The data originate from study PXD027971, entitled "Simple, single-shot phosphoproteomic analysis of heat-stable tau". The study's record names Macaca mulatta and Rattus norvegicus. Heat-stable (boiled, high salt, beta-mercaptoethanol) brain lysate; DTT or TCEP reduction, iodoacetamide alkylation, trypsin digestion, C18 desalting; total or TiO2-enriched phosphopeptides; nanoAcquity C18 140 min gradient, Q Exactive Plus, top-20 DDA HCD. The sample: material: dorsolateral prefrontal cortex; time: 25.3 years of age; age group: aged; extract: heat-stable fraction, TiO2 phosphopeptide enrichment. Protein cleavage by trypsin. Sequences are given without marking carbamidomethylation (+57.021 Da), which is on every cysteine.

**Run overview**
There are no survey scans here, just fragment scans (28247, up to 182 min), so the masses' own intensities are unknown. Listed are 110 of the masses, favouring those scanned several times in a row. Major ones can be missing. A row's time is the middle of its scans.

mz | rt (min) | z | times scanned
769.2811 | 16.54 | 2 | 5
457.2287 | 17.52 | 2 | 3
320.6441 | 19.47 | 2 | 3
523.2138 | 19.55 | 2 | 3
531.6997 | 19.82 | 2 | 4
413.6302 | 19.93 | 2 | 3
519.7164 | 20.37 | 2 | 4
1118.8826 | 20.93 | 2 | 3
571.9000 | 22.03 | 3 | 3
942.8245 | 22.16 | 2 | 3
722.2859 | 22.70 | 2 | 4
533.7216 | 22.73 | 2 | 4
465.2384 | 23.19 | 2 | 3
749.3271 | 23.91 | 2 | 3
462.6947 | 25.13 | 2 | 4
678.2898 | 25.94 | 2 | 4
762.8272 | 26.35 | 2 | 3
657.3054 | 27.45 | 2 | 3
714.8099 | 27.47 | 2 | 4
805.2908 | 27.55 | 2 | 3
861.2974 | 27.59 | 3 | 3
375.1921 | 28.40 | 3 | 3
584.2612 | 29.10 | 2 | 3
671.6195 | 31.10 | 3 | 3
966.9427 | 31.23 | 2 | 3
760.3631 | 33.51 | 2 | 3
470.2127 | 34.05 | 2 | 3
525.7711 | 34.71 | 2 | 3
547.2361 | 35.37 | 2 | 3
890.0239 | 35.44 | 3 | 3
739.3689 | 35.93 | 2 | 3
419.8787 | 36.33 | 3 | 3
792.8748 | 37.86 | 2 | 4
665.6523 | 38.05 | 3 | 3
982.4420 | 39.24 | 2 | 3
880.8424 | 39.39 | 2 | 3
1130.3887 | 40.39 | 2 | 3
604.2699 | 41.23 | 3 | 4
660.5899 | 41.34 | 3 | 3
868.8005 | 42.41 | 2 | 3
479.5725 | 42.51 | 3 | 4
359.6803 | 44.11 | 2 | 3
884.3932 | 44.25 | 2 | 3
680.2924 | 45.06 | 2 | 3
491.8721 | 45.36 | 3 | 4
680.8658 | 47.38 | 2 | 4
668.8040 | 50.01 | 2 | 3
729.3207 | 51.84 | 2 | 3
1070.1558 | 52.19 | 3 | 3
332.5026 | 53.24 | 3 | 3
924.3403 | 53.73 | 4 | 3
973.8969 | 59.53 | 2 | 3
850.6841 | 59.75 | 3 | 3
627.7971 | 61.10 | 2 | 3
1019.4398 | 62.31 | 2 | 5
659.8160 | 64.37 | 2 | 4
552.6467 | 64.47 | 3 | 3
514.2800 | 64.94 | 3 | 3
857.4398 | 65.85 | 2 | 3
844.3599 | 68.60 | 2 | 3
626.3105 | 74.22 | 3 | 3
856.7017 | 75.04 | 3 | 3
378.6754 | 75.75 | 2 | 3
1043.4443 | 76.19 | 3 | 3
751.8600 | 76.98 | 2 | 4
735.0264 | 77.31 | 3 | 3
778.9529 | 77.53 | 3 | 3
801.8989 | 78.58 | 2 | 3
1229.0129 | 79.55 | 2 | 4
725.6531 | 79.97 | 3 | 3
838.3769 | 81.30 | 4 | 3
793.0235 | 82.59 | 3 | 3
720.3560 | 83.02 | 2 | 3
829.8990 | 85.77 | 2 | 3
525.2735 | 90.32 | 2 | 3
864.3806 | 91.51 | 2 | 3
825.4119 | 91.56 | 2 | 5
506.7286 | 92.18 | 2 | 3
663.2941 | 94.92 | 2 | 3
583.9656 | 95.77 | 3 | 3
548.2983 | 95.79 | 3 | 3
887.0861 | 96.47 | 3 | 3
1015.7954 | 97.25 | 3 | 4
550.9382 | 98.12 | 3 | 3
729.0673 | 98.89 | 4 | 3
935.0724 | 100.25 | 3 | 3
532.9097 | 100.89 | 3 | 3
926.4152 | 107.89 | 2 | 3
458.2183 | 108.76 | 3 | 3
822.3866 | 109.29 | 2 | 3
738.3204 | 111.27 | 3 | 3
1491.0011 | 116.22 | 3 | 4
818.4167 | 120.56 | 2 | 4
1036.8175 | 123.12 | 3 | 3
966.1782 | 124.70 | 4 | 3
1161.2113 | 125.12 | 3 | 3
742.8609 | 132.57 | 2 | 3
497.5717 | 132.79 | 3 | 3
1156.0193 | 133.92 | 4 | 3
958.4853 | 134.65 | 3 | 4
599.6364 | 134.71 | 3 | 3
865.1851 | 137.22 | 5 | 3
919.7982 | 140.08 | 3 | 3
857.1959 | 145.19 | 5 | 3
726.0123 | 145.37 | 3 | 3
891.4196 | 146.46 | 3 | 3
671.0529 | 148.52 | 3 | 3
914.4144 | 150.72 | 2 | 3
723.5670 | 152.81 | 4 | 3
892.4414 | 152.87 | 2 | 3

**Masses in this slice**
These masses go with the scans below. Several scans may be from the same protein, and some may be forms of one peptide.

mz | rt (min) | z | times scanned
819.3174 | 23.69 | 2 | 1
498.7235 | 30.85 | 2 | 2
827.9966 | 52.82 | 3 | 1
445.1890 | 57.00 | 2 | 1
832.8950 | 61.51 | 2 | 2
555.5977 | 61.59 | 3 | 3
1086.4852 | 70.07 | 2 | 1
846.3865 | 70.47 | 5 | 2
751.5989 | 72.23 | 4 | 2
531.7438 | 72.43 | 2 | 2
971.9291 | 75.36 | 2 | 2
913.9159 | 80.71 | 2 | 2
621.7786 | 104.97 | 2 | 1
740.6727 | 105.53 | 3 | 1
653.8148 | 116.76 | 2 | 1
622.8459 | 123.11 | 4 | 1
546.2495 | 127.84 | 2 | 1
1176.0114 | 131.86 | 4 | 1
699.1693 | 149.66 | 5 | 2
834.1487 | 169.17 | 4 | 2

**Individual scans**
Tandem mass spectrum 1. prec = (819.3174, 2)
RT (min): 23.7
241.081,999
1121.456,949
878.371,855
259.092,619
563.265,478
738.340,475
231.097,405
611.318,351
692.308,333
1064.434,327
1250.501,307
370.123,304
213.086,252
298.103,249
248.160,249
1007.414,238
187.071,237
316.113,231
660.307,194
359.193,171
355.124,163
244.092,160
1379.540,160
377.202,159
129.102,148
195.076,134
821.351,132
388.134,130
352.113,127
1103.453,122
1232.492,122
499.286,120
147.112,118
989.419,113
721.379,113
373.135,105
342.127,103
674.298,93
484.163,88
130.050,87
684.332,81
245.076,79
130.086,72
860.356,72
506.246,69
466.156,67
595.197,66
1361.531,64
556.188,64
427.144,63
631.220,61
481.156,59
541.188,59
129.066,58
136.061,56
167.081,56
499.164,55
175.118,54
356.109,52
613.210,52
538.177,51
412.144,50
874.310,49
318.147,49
Peptide call: EEEEGGEGEEGEETK
Estimated probability: 99%
From: Neurofilament light polypeptide (NEFL, F7ED68)
Fragment matches:
mz,ion
147.112,y1
248.160,y2
377.202,y3
506.246,y4
563.265,y5
692.308,y6
821.351,y7
878.371,y8
1007.414,y9
1064.434,y10
1121.456,y11
1250.501,y12
1379.540,y13
259.092,b2
388.134,b3
631.220,b6
129.102,y1-H2O
130.086,y1-NH3
359.193,y3-H2O
674.298,y6-H2O
860.356,y8-H2O
1103.453,y11-H2O
1232.492,y12-H2O
1361.531,y13-H2O
241.081,b2-H2O
370.123,b3-H2O
499.164,b4-H2O
556.188,b5-H2O
613.210,b6-H2O
231.097,a2
187.071,internal-EG
244.092,internal-EGG
298.103,internal-EEG-H2O
316.113,internal-EEG
373.135,internal-EEGG

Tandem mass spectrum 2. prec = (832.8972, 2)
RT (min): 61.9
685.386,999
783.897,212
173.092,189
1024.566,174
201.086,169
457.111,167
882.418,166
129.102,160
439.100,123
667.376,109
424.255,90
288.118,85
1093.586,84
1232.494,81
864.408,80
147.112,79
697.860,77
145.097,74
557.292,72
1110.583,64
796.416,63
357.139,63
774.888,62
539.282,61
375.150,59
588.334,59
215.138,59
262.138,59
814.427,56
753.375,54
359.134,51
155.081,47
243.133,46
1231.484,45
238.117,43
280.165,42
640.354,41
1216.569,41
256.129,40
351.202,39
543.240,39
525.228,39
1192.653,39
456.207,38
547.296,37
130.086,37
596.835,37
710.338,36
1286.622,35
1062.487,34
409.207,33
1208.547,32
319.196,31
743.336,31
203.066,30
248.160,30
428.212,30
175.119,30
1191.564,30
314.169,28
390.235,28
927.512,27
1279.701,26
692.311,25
Peptide call: TADSVS[Phospho]PLEPPTKDK
Estimated probability: 90%
From: Synergin gamma (SYNRG, H9Z4W9)
Fragment matches:
mz,ion
147.112,y1
262.138,y2
390.235,y3
588.334,y5
685.386,y6
814.427,y7
927.512,y8
1024.566,y9
1191.564,y10
173.092,b2
288.118,b3
375.150,b4
129.102,y1-H2O
130.086,y1-NH3
667.376,y6-H2O
796.416,y7-H2O
1093.586,y10-H3PO4
547.296,y10-H3PO4^2+
1192.653,y11-H3PO4
596.835,y11-H3PO4^2+
697.860,y13-H3PO4^2+
155.081,b2-H2O
357.139,b4-H2O
456.207,b5-H2O
543.240,b6-H3PO4
753.375,b8-H3PO4
882.418,b9-H3PO4
145.097,a2
783.897,precursor-H3PO4^2+
203.066,internal-DS
215.138,internal-LE-CO
243.133,internal-LE
424.255,internal-PPTK
539.282,internal-PPTKD

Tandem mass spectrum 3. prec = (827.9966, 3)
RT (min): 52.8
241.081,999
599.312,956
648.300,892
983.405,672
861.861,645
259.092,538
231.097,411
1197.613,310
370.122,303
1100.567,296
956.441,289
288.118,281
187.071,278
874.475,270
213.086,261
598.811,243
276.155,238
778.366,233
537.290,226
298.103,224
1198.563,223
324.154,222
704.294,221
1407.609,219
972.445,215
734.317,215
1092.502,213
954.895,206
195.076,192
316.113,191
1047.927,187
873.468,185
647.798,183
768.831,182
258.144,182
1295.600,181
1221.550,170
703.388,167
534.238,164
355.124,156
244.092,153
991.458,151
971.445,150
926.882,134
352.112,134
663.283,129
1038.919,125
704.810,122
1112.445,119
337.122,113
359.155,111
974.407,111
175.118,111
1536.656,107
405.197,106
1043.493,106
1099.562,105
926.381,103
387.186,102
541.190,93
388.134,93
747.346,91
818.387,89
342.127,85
Compared with scan 1, this peptide measures about 844.35 Da heavier. Recurring here: scan 1's b2 and b3. Moved by the same mass: scan 1's y1 to 991.458 (y8 here), y2 to 1092.502 (y9 here), y3 to 1221.550 (y10 here), y5 to 1407.609 (y12 here), y6 to 1536.656 (y13 here).
Peptide call: EEEEGGEGEEGEETKEAEEEEK
Estimated probability: 99%
From: Neurofilament light polypeptide (NEFL, F7ED68)
Fragment matches:
mz,ion
276.155,y2
405.197,y3
534.238,y4
663.283,y5
734.317,y6
991.458,y8
1092.502,y9
1221.550,y10
1407.609,y12
1536.656,y13
768.831,y13^2+
861.861,y15^2+
926.381,y16^2+
954.895,y17^2+
983.405,y18^2+
1047.927,y19^2+
1112.445,y20^2+
259.092,b2
388.134,b3
258.144,y2-H2O
387.186,y3-H2O
974.407,y18-H2O^2+
1038.919,y19-H2O^2+
241.081,b2-H2O
370.122,b3-H2O
231.097,a2
187.071,internal-EG
244.092,internal-EGG
298.103,internal-EEG-H2O
316.113,internal-EEG
926.882,y16^2+ isotope

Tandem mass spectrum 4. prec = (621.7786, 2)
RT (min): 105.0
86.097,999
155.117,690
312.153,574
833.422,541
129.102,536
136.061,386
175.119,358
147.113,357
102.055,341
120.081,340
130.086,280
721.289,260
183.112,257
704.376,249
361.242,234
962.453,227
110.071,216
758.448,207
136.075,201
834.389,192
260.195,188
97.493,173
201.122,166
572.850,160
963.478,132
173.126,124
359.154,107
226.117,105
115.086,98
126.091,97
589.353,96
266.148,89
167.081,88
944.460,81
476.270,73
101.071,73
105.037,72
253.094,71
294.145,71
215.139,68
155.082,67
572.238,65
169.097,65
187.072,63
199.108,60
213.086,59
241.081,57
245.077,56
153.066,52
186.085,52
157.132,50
Peptide call: S[Phospho]LEEDLDTLK
Estimated probability: 99%
From: Nestin (NES, A0A1D5Q2E6)
Fragment matches:
mz,ion
147.113,y1
260.195,y2
361.242,y3
476.270,y4
589.353,y5
704.376,y6
833.422,y7
962.453,y8
129.102,y1-H2O
130.086,y1-NH3
944.460,y8-H2O
183.112,b2-H3PO4
312.153,b3-H3PO4
253.094,a2
215.139,internal-TL
245.077,internal-ED
86.097,immonium L/I
102.055,immonium E

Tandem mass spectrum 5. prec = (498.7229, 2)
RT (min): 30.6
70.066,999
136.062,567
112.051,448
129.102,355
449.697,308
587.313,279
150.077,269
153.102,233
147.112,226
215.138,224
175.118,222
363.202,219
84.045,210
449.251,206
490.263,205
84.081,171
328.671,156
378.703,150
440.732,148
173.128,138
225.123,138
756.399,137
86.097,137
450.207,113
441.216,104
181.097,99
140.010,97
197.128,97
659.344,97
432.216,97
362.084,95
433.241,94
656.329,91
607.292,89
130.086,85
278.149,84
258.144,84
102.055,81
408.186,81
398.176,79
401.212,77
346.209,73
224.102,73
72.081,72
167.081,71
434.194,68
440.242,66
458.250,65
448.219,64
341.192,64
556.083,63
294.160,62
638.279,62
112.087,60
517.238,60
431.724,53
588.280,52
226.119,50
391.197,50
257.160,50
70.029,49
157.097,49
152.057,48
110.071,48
Peptide call: ELS[Phospho]PGSAQK
Estimated probability: 99%
From: Rho GTPase-activating protein 44 (EGK_08215, G7NIT6)
Fragment matches:
mz,ion
147.112,y1
346.209,y3
433.241,y4
490.263,y5
587.313,y6
294.160,y6^2+
434.194,y8^2+
129.102,y1-H2O
130.086,y1-NH3
257.160,y2-H2O
258.144,y2-NH3
656.329,y7-H3PO4
328.671,y7-H3PO4^2+
225.123,b2-H2O
102.055,a1
215.138,a2
70.066,immonium P
84.045,immonium E-H2O
84.081,immonium K-NH3
86.097,immonium L/I

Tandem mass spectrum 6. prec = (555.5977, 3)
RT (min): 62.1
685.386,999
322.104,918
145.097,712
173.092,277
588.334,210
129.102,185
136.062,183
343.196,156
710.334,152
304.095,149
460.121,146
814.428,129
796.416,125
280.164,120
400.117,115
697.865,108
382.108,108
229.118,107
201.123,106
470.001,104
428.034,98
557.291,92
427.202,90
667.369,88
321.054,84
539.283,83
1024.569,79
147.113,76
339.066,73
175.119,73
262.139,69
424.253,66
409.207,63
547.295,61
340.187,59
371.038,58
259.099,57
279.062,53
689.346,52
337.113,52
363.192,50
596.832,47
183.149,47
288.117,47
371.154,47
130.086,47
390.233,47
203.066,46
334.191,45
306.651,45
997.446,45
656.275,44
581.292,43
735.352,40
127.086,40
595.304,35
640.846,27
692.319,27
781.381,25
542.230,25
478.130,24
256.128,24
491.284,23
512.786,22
The same neutral mass as scan 2, in a different charge state and at about the same time. The peaks in common include that scan's b3, y1, y2, y3, y5, y6, y7 and y9.
Peptide call: TADSVS[Phospho]PLEPPTKDK
Estimated probability: 99%
From: Synergin gamma (SYNRG, H9Z4W9)
Fragment matches:
mz,ion
147.113,y1
262.139,y2
390.233,y3
491.284,y4
588.334,y5
685.386,y6
343.196,y6^2+
814.428,y7
1024.569,y9
512.786,y9^2+
173.092,b2
288.117,b3
129.102,y1-H2O
130.086,y1-NH3
667.369,y6-H2O
334.191,y6-H2O^2+
796.416,y7-H2O
547.295,y10-H3PO4^2+
596.832,y11-H3PO4^2+
697.865,y13-H3PO4^2+
145.097,a2
203.066,internal-DS
340.187,internal-PLE
424.253,internal-PPTK
539.283,internal-PPTKD

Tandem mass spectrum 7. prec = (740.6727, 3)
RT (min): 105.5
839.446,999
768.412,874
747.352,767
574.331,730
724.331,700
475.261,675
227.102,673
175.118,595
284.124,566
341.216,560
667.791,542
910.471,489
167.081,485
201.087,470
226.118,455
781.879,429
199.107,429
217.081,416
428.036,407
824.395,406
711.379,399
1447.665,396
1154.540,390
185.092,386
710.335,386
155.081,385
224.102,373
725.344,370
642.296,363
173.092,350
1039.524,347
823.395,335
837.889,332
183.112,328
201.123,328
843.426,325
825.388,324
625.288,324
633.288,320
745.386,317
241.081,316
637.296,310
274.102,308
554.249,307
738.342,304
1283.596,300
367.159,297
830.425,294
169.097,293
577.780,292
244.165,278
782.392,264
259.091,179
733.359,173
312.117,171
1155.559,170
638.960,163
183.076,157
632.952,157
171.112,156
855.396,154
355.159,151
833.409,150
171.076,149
Peptide call: no confident match

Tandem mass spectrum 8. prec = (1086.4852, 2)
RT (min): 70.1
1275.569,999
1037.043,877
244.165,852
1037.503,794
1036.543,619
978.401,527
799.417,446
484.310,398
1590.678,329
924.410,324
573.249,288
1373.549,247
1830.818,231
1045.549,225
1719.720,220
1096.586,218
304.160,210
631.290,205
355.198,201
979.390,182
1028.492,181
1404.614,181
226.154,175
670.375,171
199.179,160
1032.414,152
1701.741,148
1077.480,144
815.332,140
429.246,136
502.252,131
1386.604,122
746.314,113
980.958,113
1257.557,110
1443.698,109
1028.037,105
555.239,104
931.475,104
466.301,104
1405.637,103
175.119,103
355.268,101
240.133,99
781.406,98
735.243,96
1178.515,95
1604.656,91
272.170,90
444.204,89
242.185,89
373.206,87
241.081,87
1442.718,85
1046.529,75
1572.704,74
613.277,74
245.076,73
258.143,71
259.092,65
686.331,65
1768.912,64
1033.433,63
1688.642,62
Peptide call: LLKEGEEPTVYS[Phospho]DEEEPK
Estimated probability: 99%
From: Membrane-associated progesterone receptor component 1 (PGRMC1, H9ESH1)
Fragment matches:
mz,ion
244.165,y2
373.206,y3
502.252,y4
631.290,y5
746.314,y6
1373.549,y11
1688.642,y14
355.268,b3
484.310,b4
670.375,b6
799.417,b7
1096.586,b10
226.154,y2-H2O
355.198,y3-H2O
613.277,y5-H2O
815.332,y7-H3PO4
978.401,y8-H3PO4
1178.515,y10-H3PO4
1275.569,y11-H3PO4
1404.614,y12-H3PO4
1590.678,y14-H3PO4
1719.720,y15-H3PO4
924.410,y16-H3PO4^2+
980.958,y17-H3PO4^2+
466.301,b4-H2O
781.406,b7-H2O
1443.698,b13-H3PO4
1830.818,b16-H3PO4
199.179,a2
1077.480,precursor-H2O^2+
240.133,internal-KE-H2O
241.081,internal-EE-H2O
242.185,internal-LK
245.076,internal-DE
258.143,internal-KE
259.092,internal-EE
444.204,internal-KEGE

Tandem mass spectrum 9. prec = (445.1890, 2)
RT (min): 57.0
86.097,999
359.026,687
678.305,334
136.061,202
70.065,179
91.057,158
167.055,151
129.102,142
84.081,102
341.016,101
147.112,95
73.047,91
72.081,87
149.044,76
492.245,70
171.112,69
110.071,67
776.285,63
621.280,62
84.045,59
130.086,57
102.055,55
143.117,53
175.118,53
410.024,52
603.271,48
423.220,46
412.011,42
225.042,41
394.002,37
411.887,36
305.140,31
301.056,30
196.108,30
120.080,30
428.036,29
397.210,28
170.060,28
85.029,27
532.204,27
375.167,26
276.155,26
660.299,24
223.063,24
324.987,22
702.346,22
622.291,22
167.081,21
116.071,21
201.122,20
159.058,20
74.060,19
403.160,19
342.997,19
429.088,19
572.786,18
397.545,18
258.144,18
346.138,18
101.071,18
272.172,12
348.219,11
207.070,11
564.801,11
Peptide call: LGES[Phospho]FEK
Estimated probability: 95%
From: Transcription elongation factor Eaf N-terminal domain-containing protein (EAF1, G7MJV9)
Fragment matches:
mz,ion
147.112,y1
276.155,y2
423.220,y3
776.285,y6
171.112,b2
129.102,y1-H2O
130.086,y1-NH3
258.144,y2-H2O
492.245,y4-H3PO4
621.280,y5-H3PO4
678.305,y6-H3PO4
143.117,a2
84.045,immonium E-H2O
84.081,immonium K-NH3
86.097,immonium L/I
102.055,immonium E
120.080,immonium F

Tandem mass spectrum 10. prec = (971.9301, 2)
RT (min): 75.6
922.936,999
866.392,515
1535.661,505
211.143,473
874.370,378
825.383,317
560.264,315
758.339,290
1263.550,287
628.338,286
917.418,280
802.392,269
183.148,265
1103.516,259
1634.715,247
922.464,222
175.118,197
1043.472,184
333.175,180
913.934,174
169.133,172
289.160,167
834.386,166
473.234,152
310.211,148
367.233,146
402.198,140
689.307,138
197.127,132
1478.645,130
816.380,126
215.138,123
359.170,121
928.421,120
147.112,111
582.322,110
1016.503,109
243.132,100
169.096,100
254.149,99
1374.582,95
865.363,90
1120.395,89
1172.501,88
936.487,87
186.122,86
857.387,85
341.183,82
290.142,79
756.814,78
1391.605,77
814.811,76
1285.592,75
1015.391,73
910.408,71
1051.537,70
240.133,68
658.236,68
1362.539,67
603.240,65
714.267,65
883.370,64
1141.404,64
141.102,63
Peptide call: LPVGSQCSVDLESAS[Phospho]GEK
Estimated probability: 98%
From: Tenascin (EGK_07387, G7NG34)
Fragment matches:
mz,ion
147.112,y1
333.175,y3
658.236,y6
1015.391,y9
211.143,b2
310.211,b3
367.233,b4
582.322,b6
1043.472,b10
1285.592,b12
402.198,y4-H3PO4
473.234,y5-H3PO4
560.264,y6-H3PO4
689.307,y7-H3PO4
802.392,y8-H3PO4
917.418,y9-H3PO4
1103.516,y11-H3PO4
1263.550,y12-H3PO4
1391.605,y13-H3PO4
1478.645,y14-H3PO4
1535.661,y15-H3PO4
1634.715,y16-H3PO4
866.392,y17-H3PO4^2+
183.148,a2
922.936,precursor-H3PO4^2+
169.133,internal-PV-CO
197.127,internal-PV
215.138,internal-LE-CO
243.132,internal-LE
254.149,internal-PVG
341.183,internal-PVGS

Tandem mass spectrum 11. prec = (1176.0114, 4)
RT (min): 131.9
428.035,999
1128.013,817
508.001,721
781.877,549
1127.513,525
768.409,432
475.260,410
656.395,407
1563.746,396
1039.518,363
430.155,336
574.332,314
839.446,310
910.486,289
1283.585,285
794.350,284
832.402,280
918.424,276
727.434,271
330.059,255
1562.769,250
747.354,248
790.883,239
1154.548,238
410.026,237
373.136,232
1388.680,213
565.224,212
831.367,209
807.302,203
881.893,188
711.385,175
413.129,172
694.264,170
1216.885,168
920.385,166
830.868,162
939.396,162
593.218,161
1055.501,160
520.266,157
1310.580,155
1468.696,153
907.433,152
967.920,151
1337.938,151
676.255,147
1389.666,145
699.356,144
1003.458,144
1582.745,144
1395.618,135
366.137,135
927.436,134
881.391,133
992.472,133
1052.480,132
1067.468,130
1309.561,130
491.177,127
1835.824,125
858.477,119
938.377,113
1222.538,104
Peptide call: none found

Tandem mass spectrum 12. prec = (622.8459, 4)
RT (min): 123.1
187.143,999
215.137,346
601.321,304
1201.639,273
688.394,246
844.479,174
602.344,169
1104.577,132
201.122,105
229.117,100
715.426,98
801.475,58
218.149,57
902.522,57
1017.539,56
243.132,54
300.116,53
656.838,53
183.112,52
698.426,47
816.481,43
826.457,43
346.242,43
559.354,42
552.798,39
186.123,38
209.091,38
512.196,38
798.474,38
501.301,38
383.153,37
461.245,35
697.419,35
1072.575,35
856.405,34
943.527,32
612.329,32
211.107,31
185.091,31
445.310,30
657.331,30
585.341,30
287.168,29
Peptide call: TLTGKTITLEVEPSDTIENVKAK via the M+1 peak
Estimated probability: 90%
From: Ubiquitin-ribosomal protein eL40 fusion protein (Uba52, P62986, Rattus norvegicus) (or a close relative)
Fragment matches:
mz,ion
218.149,y2
346.242,y3
445.310,y4
559.354,y5
688.394,y6
801.475,y7
902.522,y8
1017.539,y9
1104.577,y10
552.798,y10^2+
1201.639,y11
601.321,y11^2+
215.137,b2
501.301,b5
602.344,b6
715.426,b7
816.481,b8
201.122,y2-NH3
656.838,y12-H2O^2+
657.331,y12-NH3^2+
697.419,b7-H2O
798.474,b8-H2O
187.143,a2
185.091,internal-PS
186.123,internal-GK
211.107,internal-EV-H2O
229.117,internal-EV
243.132,internal-LE
287.168,internal-TGK
300.116,internal-PSD
698.426,b7-H2O isotope

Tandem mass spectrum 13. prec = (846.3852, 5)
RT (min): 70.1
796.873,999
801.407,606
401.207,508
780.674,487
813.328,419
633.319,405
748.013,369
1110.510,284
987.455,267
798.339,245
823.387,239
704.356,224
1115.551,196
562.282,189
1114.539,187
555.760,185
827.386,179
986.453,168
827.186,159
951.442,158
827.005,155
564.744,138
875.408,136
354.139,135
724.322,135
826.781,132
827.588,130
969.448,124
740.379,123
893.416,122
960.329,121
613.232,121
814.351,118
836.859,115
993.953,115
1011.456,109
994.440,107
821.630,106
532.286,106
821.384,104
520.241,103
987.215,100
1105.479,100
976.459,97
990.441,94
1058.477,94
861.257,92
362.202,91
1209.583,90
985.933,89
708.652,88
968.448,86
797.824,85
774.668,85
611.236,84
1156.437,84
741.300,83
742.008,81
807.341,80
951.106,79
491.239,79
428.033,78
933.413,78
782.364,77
Peptide call: not identified

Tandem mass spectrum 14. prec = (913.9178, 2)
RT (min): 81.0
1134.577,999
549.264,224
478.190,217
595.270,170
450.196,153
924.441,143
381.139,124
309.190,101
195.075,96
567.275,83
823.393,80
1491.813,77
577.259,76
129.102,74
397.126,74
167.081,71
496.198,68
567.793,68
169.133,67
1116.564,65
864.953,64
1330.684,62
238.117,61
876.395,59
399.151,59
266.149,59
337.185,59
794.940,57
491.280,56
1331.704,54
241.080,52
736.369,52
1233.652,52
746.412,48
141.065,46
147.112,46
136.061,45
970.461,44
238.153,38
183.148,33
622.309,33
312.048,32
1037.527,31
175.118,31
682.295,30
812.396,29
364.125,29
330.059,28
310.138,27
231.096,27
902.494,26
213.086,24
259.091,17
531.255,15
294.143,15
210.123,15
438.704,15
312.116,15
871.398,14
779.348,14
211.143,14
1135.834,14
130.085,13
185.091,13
Peptide call: EEAS[Phospho]PVPLTSNMGSTVK
Estimated probability: 99%
From: Synergin gamma (SYNRG, H9Z4W9)
Fragment matches:
mz,ion
147.112,y1
491.280,y5
736.369,y7
823.393,y8
924.441,y9
1037.527,y10
1134.577,y11
567.793,y11^2+
1233.652,y12
1330.684,y13
259.091,b2
129.102,y1-H2O
130.085,y1-NH3
1116.564,y11-H2O
241.080,b2-H2O
312.116,b3-H2O
399.151,b4-H3PO4
496.198,b5-H3PO4
595.270,b6-H3PO4
231.096,a2
183.148,internal-PL-CO
211.143,internal-PL
364.125,internal-S[Phospho]PV

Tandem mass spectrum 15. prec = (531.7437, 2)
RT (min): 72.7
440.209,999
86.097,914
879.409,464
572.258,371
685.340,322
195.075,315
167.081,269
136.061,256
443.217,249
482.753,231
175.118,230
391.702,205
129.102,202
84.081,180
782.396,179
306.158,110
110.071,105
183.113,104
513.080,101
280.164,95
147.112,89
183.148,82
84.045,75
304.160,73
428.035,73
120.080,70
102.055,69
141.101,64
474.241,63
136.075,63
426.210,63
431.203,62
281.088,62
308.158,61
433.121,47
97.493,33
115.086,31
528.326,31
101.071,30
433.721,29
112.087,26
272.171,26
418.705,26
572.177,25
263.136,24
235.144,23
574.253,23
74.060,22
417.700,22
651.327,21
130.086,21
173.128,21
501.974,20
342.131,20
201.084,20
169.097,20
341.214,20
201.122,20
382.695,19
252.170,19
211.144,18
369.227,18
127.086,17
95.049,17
Peptide call: LS[Phospho]PLEHMR
Estimated probability: 99%
From: Rho GTPase-activating protein 44 (EGK_08215, G7NIT6)
Fragment matches:
mz,ion
175.118,y1
306.158,y2
443.217,y3
572.258,y4
685.340,y5
782.396,y6
391.702,y6^2+
281.088,b2
382.695,y6-H2O^2+
426.210,y7-H3PO4^2+
183.113,b2-H3PO4
280.164,b3-H3PO4
482.753,precursor-H3PO4^2+
183.148,internal-PL-CO
211.144,internal-PL
84.045,immonium E-H2O
86.097,immonium L/I
102.055,immonium E
110.071,immonium H
112.087,immonium R-NH3

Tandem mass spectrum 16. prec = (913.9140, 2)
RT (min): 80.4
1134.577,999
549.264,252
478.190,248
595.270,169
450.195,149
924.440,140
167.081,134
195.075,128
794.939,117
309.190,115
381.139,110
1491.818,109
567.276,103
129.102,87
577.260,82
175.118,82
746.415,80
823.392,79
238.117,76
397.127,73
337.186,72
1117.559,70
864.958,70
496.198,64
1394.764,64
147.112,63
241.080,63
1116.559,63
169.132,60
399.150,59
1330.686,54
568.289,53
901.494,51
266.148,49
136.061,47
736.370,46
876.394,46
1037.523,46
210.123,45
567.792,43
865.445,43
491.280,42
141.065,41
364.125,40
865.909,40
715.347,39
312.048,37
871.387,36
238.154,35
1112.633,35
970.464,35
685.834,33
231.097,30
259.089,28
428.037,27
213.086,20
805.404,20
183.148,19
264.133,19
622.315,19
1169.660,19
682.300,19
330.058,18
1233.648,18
The same precursor as scan 14. Recurring here: scan 14's y7, y8, y9, y10, y11, y11^2+, y12 and y13.
Peptide call: EEAS[Phospho]PVPLTSNMGSTVK
Estimated probability: 99%
From: Synergin gamma (SYNRG, H9Z4W9)
Fragment matches:
mz,ion
147.112,y1
491.280,y5
622.315,y6
736.370,y7
823.392,y8
924.440,y9
1037.523,y10
1134.577,y11
567.792,y11^2+
1233.648,y12
1330.686,y13
259.089,b2
129.102,y1-H2O
1116.559,y11-H2O
1117.559,y11-NH3
241.080,b2-H2O
399.150,b4-H3PO4
496.198,b5-H3PO4
595.270,b6-H3PO4
805.404,b8-H3PO4
231.097,a2
364.125,internal-S[Phospho]PV
568.289,y11^2+ isotope

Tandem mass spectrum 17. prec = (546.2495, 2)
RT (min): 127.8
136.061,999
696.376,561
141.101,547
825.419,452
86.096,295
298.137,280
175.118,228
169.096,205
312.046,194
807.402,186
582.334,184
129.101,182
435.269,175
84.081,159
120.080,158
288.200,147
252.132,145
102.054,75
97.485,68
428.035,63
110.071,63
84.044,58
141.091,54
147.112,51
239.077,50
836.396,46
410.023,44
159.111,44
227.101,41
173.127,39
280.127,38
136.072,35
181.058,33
Peptide call: S[Phospho]VENFFLR
Estimated probability: 99%
From: SH3 and cysteine-rich domain-containing protein 2 (STAC2, F6Z114)
Fragment matches:
mz,ion
175.118,y1
288.200,y2
435.269,y3
582.334,y4
696.376,y5
825.419,y6
807.402,y6-H2O
169.096,b2-H3PO4
298.137,b3-H3PO4
239.077,a2
84.044,immonium E-H2O
86.096,immonium L/I
102.054,immonium E
120.080,immonium F

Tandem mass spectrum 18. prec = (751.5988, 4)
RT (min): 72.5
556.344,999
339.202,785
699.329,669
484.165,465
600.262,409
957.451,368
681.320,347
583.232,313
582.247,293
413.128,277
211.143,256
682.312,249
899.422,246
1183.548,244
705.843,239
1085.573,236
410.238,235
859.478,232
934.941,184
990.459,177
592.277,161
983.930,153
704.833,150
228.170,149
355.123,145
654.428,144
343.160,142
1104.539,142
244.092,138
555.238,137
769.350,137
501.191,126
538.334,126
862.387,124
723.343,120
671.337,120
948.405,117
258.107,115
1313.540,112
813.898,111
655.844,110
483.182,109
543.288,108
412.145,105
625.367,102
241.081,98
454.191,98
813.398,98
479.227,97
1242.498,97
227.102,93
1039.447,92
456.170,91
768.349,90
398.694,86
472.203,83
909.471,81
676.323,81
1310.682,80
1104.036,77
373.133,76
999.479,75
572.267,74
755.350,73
Peptide call: QENGAVVPLQAGDGEEGPAPEPHS[Phospho]PPSKK via the M+1 peak
Estimated probability: 90%
From: Proline rich transmembrane protein 2 (PRRT2, F6YBL7)
Fragment matches:
mz,ion
556.344,y5
723.343,y6
957.451,y8
479.227,y8^2+
1183.548,y10
592.277,y10^2+
676.323,y12^2+
704.833,y13^2+
769.350,y14^2+
862.387,y16^2+
948.405,y18^2+
983.930,y19^2+
258.107,b2
538.334,y5-H2O
625.367,y6-H3PO4
859.478,y8-H3PO4
1085.573,y10-H3PO4
543.288,y10-H3PO4^2+
1310.682,y13-H3PO4
655.844,y13-H3PO4^2+
813.398,y16-H3PO4^2+
899.422,y18-H3PO4^2+
934.941,y19-H3PO4^2+
1039.447,y20-NH3^2+
1104.036,y22-H3PO4^2+
241.081,b2-NH3
355.123,b3-NH3
412.145,b4-NH3
483.182,b5-NH3
582.247,b6-NH3
681.320,b7-NH3
211.143,internal-PL
227.102,internal-PE
244.092,internal-EN
339.202,internal-PLQ
373.133,internal-GEEG
410.238,internal-PLQA
813.898,y16-H3PO4^2+ isotope
1104.539,y22-H3PO4^2+ isotope

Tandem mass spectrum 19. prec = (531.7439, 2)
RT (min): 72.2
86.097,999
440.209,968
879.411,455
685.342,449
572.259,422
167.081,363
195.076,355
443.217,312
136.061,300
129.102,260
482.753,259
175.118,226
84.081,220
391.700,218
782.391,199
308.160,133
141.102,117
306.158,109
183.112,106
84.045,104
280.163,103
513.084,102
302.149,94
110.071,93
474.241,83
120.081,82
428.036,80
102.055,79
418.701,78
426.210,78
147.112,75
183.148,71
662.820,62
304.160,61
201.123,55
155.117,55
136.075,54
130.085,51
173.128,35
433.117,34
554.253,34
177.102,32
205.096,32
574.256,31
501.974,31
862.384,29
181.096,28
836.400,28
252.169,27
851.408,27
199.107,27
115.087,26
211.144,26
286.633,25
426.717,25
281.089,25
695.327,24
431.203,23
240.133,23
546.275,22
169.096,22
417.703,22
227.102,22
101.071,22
Same precursor as scan 15. Shared peaks include scan 15's b2, y1, y2, y3, y4, y5, y6 and y6^2+.
Peptide call: LS[Phospho]PLEHMR
Estimated probability: 99%
From: Rho GTPase-activating protein 44 (EGK_08215, G7NIT6)
Fragment matches:
mz,ion
175.118,y1
306.158,y2
443.217,y3
572.259,y4
286.633,y4^2+
685.342,y5
782.391,y6
391.700,y6^2+
281.089,b2
554.253,y4-H2O
426.210,y7-H3PO4^2+
183.112,b2-H3PO4
280.163,b3-H3PO4
482.753,precursor-H3PO4^2+
183.148,internal-PL-CO
211.144,internal-PL
84.045,immonium E-H2O
86.097,immonium L/I
102.055,immonium E
110.071,immonium H

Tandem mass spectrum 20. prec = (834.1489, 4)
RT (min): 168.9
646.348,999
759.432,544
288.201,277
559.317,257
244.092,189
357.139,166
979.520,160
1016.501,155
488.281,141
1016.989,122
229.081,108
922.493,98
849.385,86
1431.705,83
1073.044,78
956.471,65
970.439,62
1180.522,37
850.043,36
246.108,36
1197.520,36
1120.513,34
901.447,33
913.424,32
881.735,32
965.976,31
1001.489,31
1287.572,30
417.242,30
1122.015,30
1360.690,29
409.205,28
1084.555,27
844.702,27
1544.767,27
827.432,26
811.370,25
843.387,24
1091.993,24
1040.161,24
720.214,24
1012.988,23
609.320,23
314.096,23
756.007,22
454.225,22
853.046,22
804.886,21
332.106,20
Peptide call: M[Oxidation]SQVSPTQADQLTEEQIAEFKEAFSLFDK
Estimated probability: 90%
From: Calmodulin 1 (Calm2, A0A8I5XV89, Rattus norvegicus)
Fragment matches:
mz,ion
409.205,y3
609.320,y5
827.432,y7
956.471,y8
1084.555,y9
1360.690,y11
454.225,y11^3+
1431.705,y12
901.447,y15^2+
965.976,y16^2+
1016.501,y17^2+
1073.044,y18^2+

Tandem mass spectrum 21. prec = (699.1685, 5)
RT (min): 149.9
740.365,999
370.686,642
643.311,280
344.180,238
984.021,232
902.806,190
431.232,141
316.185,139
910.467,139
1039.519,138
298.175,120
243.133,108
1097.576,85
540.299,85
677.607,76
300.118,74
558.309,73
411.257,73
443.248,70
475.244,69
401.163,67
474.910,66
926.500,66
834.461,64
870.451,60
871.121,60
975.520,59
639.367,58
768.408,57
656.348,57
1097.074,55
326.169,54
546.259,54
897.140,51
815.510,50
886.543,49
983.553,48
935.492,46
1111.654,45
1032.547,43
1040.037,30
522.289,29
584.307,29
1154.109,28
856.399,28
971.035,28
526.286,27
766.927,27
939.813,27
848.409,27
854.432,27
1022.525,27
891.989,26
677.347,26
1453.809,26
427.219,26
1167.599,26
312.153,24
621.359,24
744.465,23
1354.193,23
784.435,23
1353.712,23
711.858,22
Peptide call: VISLPGSPGPPGAPGQ[Deamidated]PGVKGDPGPLGPPGIPGPCGPR
Estimated probability: 40%
Lower-ranked matches: VISLPGSPGPPGAPGQPGVKGDPGPLGPPGIPGPCGPR via the M+1 peak [10%]; another sequence or form [50%]
The 1 Da shift has two readings: isotope or deamidation.
From: Collagen type IV alpha 3 chain (Col4a3, A0ABK0LX72, Rattus norvegicus), if the peptide is right
Fragment matches (best match):
mz,ion
643.311,y6
740.365,y7
370.686,y7^2+
427.219,y8^2+
910.467,y9
1040.037,y22^2+
926.500,b21^2+
984.021,b22^2+
1032.547,b23^2+
1453.809,b33^2+
975.520,b22-NH3^2+

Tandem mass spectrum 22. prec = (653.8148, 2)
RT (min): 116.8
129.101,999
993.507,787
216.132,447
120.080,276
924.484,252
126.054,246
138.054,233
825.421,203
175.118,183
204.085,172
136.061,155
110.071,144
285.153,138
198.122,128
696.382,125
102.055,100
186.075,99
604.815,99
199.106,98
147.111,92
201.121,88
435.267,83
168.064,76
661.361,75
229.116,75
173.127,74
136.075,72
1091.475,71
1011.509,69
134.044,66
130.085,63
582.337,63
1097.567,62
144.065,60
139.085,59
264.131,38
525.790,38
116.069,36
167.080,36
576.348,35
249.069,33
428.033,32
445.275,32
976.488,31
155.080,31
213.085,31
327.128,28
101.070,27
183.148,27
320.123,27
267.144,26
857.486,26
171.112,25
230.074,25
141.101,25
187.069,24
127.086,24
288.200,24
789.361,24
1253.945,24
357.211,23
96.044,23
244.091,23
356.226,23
Compared with scan 17, this peptide measures about 215.13 Da heavier. Recurring here: scan 17's y1, y2, y3, y4, y5 and y6.
Peptide call: SKS[Phospho]VENFFLR
Estimated probability: 98%
From: SH3 and cysteine-rich domain-containing protein 2 (STAC2, F6Z114)
Fragment matches:
mz,ion
175.118,y1
288.200,y2
435.267,y3
582.337,y4
696.382,y5
825.421,y6
924.484,y7
1091.475,y8
216.132,b2
993.507,y8-H3PO4
198.122,b2-H2O
199.106,b2-NH3
285.153,b3-H3PO4
604.815,precursor-H3PO4^2+
201.121,internal-VE-CO
229.116,internal-VE
244.091,internal-EN
102.055,immonium E
120.080,immonium F

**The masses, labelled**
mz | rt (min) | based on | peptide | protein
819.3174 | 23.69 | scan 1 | EEEEGGEGEEGEETK | NEFL
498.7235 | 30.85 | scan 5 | ELS[Phospho]PGSAQK | Rho GTPase-activating protein 44 (G7NIT6)
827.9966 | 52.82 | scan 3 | EEEEGGEGEEGEETKEAEEEEK | NEFL
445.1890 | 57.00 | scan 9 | LGES[Phospho]FEK | EAF1
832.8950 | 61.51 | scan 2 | TADSVS[Phospho]PLEPPTKDK | SYNRG
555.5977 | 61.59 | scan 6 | TADSVS[Phospho]PLEPPTKDK | SYNRG
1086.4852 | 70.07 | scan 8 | LLKEGEEPTVYS[Phospho]DEEEPK | PGRMC1
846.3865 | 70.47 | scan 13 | unassigned | -
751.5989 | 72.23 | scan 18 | QENGAVVPLQAGDGEEGPAPEPHS[Phospho]PPSKK via the M+1 peak | PRRT2
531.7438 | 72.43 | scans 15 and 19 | LS[Phospho]PLEHMR | Rho GTPase-activating protein 44 (G7NIT6)
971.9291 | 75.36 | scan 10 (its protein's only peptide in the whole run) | LPVGSQCSVDLESAS[Phospho]GEK | Tenascin (G7NG34) (rests on one peptide)
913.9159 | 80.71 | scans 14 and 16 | EEAS[Phospho]PVPLTSNMGSTVK | SYNRG
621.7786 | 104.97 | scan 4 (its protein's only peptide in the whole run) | S[Phospho]LEEDLDTLK | NES (rests on one peptide)
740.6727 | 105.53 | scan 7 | unassigned | -
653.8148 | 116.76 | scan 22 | SKS[Phospho]VENFFLR | STAC2
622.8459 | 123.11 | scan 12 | TLTGKTITLEVEPSDTIENVKAK via the M+1 peak | Uba52 (or a close relative)
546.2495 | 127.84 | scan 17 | S[Phospho]VENFFLR | STAC2
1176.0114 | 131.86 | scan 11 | unassigned | -
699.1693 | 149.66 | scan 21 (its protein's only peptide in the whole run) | VISLPGSPGPPGAPGQ[Deamidated]PGVKGDPGPLGPPGIPGPCGPR (only a guess) | Col4a3, if the peptide is right (rests on one peptide)
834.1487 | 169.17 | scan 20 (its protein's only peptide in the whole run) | M[Oxidation]SQVSPTQADQLTEEQIAEFKEAFSLFDK | Calm2 (rests on one peptide)

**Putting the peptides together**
- Scans 1 and 3: 2 peptides of Neurofilament light polypeptide (NEFL, F7ED68). These scans cover residues 507-528 of its 543 residues.
- Scans 2, 6, 14 and 16: 2 peptides of Synergin gamma (SYNRG, H9Z4W9). These scans cover residues 497-511 and 639-655 of its 1236 residues.
- Scans 5, 15 and 19: 2 peptides of Rho GTPase-activating protein 44 (EGK_08215, G7NIT6). These scans cover residues 578-586 and 776-783 of its 802 residues.
- Scans 17 and 22: 2 peptides of SH3 and cysteine-rich domain-containing protein 2 (STAC2, F6Z114). These scans cover residues 46-55 of its 411 residues.